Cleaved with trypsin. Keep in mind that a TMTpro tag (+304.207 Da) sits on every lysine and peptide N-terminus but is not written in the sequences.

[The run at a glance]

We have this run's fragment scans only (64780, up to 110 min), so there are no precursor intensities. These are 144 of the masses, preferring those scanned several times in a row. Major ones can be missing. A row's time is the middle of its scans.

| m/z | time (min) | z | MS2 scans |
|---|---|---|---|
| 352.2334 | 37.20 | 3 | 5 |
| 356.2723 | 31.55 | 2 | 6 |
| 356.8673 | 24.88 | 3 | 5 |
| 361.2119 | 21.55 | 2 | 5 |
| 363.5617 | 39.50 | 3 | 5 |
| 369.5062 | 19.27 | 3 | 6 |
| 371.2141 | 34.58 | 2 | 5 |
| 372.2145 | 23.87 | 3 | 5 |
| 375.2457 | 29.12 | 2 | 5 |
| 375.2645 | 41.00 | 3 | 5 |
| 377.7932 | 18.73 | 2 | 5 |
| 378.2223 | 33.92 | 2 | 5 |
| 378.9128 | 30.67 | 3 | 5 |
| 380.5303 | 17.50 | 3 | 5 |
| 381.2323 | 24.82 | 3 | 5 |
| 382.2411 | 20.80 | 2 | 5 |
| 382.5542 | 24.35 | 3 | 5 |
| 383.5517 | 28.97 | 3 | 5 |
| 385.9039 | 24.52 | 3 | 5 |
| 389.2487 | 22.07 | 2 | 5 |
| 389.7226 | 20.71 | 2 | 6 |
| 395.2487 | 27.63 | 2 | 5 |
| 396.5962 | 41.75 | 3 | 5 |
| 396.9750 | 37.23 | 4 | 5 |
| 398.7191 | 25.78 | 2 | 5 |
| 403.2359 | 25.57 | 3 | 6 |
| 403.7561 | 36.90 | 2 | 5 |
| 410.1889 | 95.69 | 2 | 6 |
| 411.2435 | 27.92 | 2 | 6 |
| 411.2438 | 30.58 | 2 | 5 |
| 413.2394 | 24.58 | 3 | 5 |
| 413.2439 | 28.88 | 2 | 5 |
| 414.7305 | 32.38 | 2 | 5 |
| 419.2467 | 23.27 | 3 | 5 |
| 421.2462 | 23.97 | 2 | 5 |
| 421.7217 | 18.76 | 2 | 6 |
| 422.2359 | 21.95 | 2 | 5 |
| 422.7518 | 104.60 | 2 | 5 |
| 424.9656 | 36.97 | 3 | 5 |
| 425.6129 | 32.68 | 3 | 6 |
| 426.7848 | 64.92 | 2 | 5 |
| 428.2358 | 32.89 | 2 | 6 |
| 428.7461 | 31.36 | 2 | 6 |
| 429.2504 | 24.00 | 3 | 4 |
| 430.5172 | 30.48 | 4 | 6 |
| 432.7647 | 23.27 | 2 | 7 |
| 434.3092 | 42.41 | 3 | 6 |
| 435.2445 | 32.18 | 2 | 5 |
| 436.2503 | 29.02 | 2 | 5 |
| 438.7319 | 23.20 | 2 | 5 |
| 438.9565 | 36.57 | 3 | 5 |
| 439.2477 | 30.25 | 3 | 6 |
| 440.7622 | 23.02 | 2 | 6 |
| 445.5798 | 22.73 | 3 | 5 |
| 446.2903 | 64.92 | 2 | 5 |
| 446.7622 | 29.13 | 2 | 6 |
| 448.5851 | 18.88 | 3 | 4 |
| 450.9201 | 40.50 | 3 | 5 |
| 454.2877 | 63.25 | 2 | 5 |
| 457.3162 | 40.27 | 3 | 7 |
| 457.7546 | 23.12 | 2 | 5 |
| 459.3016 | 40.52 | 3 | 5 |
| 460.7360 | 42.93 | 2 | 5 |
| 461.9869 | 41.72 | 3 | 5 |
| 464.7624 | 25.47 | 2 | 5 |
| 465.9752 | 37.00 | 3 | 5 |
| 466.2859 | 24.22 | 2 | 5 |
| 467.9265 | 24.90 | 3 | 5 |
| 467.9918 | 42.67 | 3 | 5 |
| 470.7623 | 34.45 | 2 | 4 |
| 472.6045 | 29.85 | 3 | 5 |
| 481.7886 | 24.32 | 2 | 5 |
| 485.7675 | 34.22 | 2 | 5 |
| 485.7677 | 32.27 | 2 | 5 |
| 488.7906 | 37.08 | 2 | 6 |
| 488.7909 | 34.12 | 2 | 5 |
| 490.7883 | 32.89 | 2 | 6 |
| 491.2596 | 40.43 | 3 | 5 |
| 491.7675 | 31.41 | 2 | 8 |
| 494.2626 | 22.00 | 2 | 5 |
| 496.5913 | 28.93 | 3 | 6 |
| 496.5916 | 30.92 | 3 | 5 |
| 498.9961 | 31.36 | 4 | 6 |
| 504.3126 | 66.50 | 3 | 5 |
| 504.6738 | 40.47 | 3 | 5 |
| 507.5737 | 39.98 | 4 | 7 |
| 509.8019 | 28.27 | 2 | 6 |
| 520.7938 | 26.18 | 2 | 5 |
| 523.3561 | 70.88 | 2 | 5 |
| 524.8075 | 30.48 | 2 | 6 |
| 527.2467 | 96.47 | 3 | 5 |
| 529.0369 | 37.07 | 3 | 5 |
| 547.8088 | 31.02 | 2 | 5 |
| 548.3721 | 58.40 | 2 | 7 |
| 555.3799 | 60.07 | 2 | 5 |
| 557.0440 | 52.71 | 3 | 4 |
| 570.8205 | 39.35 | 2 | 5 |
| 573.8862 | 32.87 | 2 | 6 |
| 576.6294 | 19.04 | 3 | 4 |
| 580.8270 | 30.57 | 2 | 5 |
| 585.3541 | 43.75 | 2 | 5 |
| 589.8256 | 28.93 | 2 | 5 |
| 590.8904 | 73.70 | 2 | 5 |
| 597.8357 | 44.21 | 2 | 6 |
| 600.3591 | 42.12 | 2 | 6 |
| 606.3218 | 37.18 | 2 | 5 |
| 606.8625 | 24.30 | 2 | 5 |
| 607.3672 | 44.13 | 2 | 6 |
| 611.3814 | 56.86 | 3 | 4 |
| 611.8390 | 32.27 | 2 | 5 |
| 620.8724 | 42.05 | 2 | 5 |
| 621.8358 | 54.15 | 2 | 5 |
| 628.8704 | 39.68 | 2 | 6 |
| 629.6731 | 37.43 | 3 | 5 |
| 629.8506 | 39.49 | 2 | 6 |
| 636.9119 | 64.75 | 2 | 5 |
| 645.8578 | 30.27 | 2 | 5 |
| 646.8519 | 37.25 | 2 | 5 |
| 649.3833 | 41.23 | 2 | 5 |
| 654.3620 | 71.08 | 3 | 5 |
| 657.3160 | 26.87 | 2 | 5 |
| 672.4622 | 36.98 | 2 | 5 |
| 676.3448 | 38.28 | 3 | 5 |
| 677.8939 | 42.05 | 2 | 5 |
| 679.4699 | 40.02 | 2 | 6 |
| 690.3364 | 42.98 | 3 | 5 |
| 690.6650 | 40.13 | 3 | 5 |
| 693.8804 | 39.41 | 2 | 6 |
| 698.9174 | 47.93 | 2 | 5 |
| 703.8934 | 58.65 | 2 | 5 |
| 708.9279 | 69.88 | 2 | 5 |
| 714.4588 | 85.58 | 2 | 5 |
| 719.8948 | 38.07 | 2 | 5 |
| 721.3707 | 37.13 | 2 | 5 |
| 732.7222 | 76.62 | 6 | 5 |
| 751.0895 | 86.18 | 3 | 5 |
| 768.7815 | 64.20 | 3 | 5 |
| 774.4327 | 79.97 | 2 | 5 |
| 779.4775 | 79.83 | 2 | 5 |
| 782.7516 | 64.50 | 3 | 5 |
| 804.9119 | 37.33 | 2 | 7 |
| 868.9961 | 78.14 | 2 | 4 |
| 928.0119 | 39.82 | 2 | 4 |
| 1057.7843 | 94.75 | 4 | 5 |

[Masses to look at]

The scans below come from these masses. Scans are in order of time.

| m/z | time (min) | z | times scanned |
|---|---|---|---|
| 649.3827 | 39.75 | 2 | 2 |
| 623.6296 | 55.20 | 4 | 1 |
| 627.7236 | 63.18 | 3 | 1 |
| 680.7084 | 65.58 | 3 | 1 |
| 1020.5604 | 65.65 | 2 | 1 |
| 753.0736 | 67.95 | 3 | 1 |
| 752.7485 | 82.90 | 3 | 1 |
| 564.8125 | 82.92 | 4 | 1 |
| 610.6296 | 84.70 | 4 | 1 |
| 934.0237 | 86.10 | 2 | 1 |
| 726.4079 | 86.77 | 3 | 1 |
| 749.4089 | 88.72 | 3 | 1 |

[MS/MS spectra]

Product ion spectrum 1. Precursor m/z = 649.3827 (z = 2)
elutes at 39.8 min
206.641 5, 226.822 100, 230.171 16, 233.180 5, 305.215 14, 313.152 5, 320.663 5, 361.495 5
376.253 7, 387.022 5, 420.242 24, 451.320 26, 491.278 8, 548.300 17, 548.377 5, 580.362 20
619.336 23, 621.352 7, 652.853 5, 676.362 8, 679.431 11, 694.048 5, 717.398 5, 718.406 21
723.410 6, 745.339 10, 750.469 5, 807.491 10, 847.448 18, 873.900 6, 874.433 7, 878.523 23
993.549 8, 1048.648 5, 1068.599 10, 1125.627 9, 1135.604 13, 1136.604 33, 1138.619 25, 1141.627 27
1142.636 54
Peptide matches: {"DAGAVEK": "almost certain"}
Assignments:
305.215: intact tag
420.242: b1+
451.320: y1+
491.278: b2+
548.300: b3+
580.362: y2+
619.336: b4+
679.431: y3+
718.406: b5+
750.469: y4+
807.491: y5+
847.448: b6+
878.523: y6+

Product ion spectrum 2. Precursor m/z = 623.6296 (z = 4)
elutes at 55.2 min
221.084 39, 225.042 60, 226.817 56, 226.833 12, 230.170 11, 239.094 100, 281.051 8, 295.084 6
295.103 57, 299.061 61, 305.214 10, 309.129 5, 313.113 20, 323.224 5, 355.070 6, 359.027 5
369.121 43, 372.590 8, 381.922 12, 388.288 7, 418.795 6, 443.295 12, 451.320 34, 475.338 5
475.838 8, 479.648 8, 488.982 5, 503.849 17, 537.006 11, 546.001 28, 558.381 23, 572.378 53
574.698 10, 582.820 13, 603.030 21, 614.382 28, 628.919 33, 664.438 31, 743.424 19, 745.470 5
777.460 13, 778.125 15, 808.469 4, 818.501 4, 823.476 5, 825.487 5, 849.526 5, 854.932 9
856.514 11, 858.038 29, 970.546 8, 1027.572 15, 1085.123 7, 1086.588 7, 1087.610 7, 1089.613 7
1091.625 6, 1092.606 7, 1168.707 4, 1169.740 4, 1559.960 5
Peptide matches: {"KVIGHLAHGNLEYK": "almost certain"}
Assignments:
305.214: intact tag
309.129: internal HGN
381.922: b5+++
418.795: b2++
443.295: b7+++
451.320: y1+
475.338: b3++
488.982: b8+++
503.849: b4++
546.001: b10+++
572.378: b5++
582.820: y7++
614.382: y2+
628.919: b6++
664.438: b7++
743.424: y3+
818.501: b10++
856.514: y4+
970.546: y5+
1027.572: y6+

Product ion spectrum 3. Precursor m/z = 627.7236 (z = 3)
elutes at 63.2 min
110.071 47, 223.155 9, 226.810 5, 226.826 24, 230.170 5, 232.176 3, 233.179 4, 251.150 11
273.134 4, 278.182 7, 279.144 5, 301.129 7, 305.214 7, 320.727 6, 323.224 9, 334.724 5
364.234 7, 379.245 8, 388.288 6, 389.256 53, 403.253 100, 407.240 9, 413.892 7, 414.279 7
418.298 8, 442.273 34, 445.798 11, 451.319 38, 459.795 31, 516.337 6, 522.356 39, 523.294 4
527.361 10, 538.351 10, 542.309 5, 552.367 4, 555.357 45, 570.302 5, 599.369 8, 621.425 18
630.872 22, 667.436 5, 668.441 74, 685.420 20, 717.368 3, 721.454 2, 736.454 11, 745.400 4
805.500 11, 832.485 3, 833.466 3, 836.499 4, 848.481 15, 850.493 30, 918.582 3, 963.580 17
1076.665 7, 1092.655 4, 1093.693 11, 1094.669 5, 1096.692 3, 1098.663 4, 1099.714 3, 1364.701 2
Peptide matches: {"HIIHLINDVAK": "almost certain"}
Assignments:
110.071: imm. H
223.155: internal IH-CO
251.150: internal IH
278.182: b2++
305.214: intact tag
334.724: b3++
364.234: internal IIH
403.253: b4++
414.279: a1+
442.273: b1+
451.319: y1+
459.795: b5++
516.337: b6++
522.356: y2+
527.361: a2+
555.357: b2+
621.425: y3+
630.872: b8++
668.441: b3+
736.454: y4+
805.500: b4+
832.485: y5-H2O+
833.466: y5-NH3+
850.493: y5+
918.582: b5+
963.580: y6+
1076.665: y7+

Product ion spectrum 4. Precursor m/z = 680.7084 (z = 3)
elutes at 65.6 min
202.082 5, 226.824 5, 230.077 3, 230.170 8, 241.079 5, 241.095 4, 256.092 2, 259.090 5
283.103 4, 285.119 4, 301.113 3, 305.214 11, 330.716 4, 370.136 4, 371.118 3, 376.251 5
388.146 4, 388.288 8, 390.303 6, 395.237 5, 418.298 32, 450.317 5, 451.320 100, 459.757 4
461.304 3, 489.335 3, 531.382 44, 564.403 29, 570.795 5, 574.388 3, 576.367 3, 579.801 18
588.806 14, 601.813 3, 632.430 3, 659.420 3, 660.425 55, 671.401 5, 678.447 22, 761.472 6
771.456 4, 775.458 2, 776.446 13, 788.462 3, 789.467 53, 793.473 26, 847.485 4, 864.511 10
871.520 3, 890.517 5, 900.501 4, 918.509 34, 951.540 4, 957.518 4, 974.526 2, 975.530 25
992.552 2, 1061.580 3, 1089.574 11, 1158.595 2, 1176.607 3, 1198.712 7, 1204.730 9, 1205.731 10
Peptide matches: {"LLEEEGNSADNLK": "almost certain"}
Assignments:
202.082: internal NS
230.077: internal DN
241.079: internal EE-H2O
259.090: internal EE
283.103: internal EGN-H2O
301.113: internal EGN
305.214: intact tag
388.146: internal EGNS
390.303: a1+
418.298: b1+
451.320: y1+
531.382: b2+
564.403: y2+
632.430: a3+
660.425: b3+
678.447: y3+
761.472: a4+
771.456: b4-H2O+
775.458: y4-H2O+
776.446: y4-NH3+
789.467: b4+
793.473: y4+
847.485: y5-NH3+
864.511: y5+
890.517: a5+
900.501: b5-H2O+
918.509: b5+
951.540: y6+
957.518: b6-H2O+
975.530: b6+
1061.580: a7+
1089.574: b7+
1158.595: b8-H2O+
1176.607: b8+

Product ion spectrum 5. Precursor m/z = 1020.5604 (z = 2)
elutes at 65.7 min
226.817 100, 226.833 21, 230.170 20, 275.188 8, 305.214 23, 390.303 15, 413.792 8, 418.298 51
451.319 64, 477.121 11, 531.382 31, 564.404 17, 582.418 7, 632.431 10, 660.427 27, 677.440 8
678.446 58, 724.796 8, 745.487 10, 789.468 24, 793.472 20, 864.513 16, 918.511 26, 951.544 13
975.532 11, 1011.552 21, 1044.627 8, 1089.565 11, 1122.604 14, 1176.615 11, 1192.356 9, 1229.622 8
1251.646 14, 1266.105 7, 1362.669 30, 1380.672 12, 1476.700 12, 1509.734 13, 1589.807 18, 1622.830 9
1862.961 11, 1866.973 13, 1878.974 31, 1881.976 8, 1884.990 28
The same neutral mass as scan 4, in a different charge state and at about the same time. The peaks in common include that scan's b7+, b8+, y1+, y2+, y3+, y4+, y5+ and y6+.
Peptide matches: {"LLEEEGNSADNLK": "almost certain"}
Assignments:
305.214: intact tag
390.303: a1+
418.298: b1+
451.319: y1+
531.382: b2+
564.404: y2+
632.431: a3+
660.427: b3+
678.446: y3+
789.468: b4+
793.472: y4+
864.513: y5+
918.511: b5+
951.544: y6+
975.532: b6+
1011.552: precursor-H2O++
1089.565: b7+
1122.604: y8+
1176.615: b8+
1229.622: b9-H2O+
1251.646: y9+
1362.669: b10+
1476.700: b11+
1509.734: y11+
1589.807: b12+
1622.830: y12+

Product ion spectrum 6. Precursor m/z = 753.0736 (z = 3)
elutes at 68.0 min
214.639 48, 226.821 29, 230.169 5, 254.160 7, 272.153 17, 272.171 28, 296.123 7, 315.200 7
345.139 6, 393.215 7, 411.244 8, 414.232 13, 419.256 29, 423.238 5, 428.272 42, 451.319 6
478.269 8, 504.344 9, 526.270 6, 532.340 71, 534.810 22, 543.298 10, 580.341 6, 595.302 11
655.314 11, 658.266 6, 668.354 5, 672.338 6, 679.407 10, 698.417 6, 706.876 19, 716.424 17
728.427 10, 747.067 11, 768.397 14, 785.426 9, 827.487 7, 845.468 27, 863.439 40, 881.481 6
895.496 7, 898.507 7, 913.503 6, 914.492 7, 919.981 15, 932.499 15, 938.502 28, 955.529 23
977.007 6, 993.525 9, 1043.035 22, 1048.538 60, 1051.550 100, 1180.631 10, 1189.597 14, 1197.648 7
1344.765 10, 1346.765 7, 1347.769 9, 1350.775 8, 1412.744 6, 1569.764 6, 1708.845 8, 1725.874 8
Peptide matches: {"NLPSESQELGLLEDRPR": "almost certain"}
Assignments:
214.639: y3++
254.160: y2-H2O+
272.153: y4++
272.171: y2+
345.139: internal ESQ
393.215: y6++
411.244: y3-NH3+
419.256: b1+
428.272: y3+
478.269: y8++
504.344: a2+
526.270: y4-NH3+
532.340: b2+
534.810: y9++
543.298: y4+
655.314: y5-NH3+
658.266: internal PSESQE
672.338: y5+
698.417: b4-H2O+
706.876: y12++
716.424: b4+
747.067: precursor-H2O+++
768.397: y6-NH3+
785.426: y6+
845.468: b5+
863.439: y15++
881.481: y7-NH3+
898.507: y7+
914.492: b6-H2O+
919.981: y16++
932.499: b6+
938.502: y8-NH3+
955.529: y8+
993.525: b15++
1180.631: y10-NH3+
1189.597: b8+
1197.648: y10+
1412.744: y12+
1708.845: y15-NH3+
1725.874: y15+

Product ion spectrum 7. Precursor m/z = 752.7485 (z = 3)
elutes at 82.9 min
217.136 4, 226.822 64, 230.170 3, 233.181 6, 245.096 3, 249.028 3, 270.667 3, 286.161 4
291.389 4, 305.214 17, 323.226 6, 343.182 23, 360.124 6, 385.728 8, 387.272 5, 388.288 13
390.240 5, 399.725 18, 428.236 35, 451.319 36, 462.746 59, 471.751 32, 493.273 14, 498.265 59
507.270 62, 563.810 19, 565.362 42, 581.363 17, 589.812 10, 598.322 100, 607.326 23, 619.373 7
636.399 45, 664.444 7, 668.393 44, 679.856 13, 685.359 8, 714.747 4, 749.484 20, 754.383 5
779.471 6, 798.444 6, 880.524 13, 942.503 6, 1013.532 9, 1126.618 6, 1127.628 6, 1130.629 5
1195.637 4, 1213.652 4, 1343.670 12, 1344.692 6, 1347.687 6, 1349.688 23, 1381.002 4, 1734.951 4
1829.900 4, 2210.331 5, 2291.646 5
Peptide matches: {"HENLGSALSYMLANK": "almost certain"}
Assignments:
286.161: b2++
305.214: intact tag
343.182: b3++
399.725: b4++
428.236: b5++
451.319: y1+
462.746: b6-H2O++
471.751: b6++
498.265: b7-H2O++
507.270: b7++
563.810: b8++
565.362: y2+
598.322: b9-H2O++
607.326: b9++
619.373: y3-NH3+
636.399: y3+
679.856: b10-H2O++
685.359: b3+
749.484: y4+
754.383: b11++
798.444: b4+
880.524: y5+
942.503: b6+
1013.532: b7+
1126.618: b8+
1127.628: b8+ 13C
1130.629: y7+
1195.637: b9-H2O+
1213.652: b9+

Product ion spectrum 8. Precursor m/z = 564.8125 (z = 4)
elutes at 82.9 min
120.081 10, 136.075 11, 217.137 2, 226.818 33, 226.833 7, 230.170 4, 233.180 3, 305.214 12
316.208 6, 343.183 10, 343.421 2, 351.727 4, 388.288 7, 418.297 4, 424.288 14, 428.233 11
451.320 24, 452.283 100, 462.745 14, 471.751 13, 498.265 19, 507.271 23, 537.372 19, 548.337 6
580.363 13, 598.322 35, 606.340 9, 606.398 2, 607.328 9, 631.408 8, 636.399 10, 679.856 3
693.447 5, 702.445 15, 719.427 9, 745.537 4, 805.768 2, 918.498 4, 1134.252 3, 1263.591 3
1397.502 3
The same neutral mass as scan 7, at another charge and at about the same time. Shared peaks include that scan's b3++, b5++, b6++, b7++, b9++, y1+ and y3+.
Peptide matches: {"HENLGSALSYMLANK": "almost certain"}
Assignments:
136.075: imm. Y
305.214: intact tag
343.183: b3++
428.233: b5++
451.320: y1+
462.745: b6-H2O++
471.751: b6++
498.265: b7-H2O++
507.271: b7++
548.337: y2-NH3+
598.322: b9-H2O++
607.328: b9++
636.399: y3+
679.856: b10-H2O++

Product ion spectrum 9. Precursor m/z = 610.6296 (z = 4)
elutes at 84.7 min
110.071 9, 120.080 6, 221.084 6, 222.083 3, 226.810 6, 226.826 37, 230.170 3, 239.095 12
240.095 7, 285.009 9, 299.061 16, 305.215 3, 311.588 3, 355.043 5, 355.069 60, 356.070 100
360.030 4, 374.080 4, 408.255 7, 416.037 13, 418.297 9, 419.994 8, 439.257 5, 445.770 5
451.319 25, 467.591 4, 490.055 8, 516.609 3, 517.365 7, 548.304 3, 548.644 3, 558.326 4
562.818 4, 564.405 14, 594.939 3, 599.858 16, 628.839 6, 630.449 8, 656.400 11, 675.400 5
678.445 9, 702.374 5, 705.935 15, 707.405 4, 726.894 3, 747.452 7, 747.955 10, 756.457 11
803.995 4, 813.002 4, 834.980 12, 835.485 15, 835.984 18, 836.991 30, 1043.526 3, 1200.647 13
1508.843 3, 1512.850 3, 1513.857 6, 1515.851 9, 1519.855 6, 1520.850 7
Peptide matches: {"IRDIIGPELVTLHNLK": "almost certain"}
Assignments:
110.071: imm. H
305.215: intact tag
408.255: y4++
418.297: b1+
439.257: internal PELV
451.319: y1+
564.405: y2+
599.858: b8++
656.400: b9++
678.445: y3+
705.935: b10++
747.452: b11-H2O++
747.955: b11-H2O++ 13C
756.457: b11++
803.995: b12-H2O++
813.002: b12++

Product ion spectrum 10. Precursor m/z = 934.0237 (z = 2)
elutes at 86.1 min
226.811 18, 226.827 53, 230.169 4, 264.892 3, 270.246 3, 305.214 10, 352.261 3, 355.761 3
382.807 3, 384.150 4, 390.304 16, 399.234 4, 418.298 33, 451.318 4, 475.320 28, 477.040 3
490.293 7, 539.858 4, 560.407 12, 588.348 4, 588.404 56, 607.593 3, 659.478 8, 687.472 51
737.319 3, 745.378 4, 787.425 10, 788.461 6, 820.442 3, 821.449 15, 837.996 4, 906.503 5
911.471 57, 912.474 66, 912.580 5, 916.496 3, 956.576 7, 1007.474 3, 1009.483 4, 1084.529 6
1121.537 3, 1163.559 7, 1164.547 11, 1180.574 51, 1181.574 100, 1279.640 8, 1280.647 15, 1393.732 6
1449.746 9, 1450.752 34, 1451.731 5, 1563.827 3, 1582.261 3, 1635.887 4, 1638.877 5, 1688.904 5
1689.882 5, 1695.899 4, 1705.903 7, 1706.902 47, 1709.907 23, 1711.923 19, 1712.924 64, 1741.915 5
Peptide matches: {"LGLVPGDGGSFFLQR": "highly likely"}
Assignments:
305.214: intact tag
384.150: internal PGDGG
390.304: a1+
399.234: y3-NH3+
418.298: b1+
475.320: b2+
560.407: a3+
588.404: b3+
659.478: a4+
687.472: b4+
911.471: y8+
912.474: y8+ 13C
956.576: b7+
1180.574: y11+
1279.640: y12+
1449.746: y14+

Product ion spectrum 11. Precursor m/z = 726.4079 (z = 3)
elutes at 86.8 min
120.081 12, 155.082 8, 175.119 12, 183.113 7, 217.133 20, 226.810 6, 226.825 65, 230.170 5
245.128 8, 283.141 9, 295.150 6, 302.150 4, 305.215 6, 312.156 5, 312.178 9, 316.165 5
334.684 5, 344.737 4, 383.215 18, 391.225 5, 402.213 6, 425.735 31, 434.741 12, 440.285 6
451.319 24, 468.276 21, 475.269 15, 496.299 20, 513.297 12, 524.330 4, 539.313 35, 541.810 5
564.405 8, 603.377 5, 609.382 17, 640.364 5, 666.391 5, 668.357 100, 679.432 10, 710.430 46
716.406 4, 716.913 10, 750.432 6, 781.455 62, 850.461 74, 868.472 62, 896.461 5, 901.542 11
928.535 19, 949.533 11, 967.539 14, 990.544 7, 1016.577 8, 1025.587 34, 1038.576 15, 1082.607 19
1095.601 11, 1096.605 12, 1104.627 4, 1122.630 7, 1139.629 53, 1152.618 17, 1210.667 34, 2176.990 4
Peptide matches: {"YAELSVAGGPFATLLAHR": "almost certain"}
Assignments:
120.081: imm. F
155.082: internal GP
175.119: y1+
217.133: internal PF-CO
245.128: internal PF
283.141: internal AGGP
295.150: y2-NH3+
302.150: internal GPF
305.215: intact tag
312.178: y2+
316.165: internal PFA
383.215: y3+
440.285: a1+
468.276: b1+
496.299: y4+
513.297: y9++
539.313: b2+
541.810: y10++
609.382: y5+
640.364: a3+
668.357: b3+
710.430: y6+
850.461: b5-H2O+
868.472: b5+
928.535: y8+
949.533: b6-H2O+
967.539: b6+
1025.587: y9+
1038.576: b7+
1082.607: y10+
1095.601: b8+
1096.605: b8+ 13C
1139.629: y11+
1152.618: b9+
1210.667: y12+

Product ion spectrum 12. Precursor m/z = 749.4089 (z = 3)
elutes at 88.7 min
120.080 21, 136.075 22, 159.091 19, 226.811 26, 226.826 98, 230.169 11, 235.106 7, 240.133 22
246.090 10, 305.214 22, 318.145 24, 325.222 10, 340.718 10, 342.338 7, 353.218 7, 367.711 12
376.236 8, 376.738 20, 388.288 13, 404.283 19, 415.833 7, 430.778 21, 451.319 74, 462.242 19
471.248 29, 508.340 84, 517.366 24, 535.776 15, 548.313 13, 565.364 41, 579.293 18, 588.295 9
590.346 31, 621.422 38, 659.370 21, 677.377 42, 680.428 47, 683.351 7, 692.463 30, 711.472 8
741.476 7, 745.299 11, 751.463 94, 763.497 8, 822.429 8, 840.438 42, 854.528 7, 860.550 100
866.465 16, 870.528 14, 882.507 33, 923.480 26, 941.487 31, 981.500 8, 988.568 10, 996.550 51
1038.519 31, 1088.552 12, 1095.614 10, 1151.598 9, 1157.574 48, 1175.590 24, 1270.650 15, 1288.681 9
Peptide matches: {"VLYAMNVLGN[+0.9840]DWNK": "almost certain"}
Assignments:
136.075: imm. Y
159.091: imm. W
305.214: intact tag
367.711: y3-NH3++
404.283: b1+
451.319: y1+
517.366: b2+
565.364: y2+
680.428: b3+
751.463: b4+
866.465: y4+
882.507: b5+
981.500: y5+
996.550: b6+
1038.519: y6+
1095.614: b7+
1151.598: y7+

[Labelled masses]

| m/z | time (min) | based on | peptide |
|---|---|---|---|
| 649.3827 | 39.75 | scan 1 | DAGAVEK |
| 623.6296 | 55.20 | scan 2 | KVIGHLAHGNLEYK |
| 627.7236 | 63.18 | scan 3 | HIIHLINDVAK |
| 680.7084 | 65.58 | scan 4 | LLEEEGNSADNLK |
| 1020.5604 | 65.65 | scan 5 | LLEEEGNSADNLK |
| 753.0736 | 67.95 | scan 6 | NLPSESQELGLLEDRPR |
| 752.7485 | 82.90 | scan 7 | HENLGSALSYMLANK |
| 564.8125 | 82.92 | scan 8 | HENLGSALSYMLANK |
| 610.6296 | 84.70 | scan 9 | IRDIIGPELVTLHNLK |
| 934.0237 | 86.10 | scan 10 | LGLVPGDGGSFFLQR |
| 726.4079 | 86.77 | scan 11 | YAELSVAGGPFATLLAHR |
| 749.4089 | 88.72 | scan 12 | VLYAMNVLGN[+0.9840]DWNK |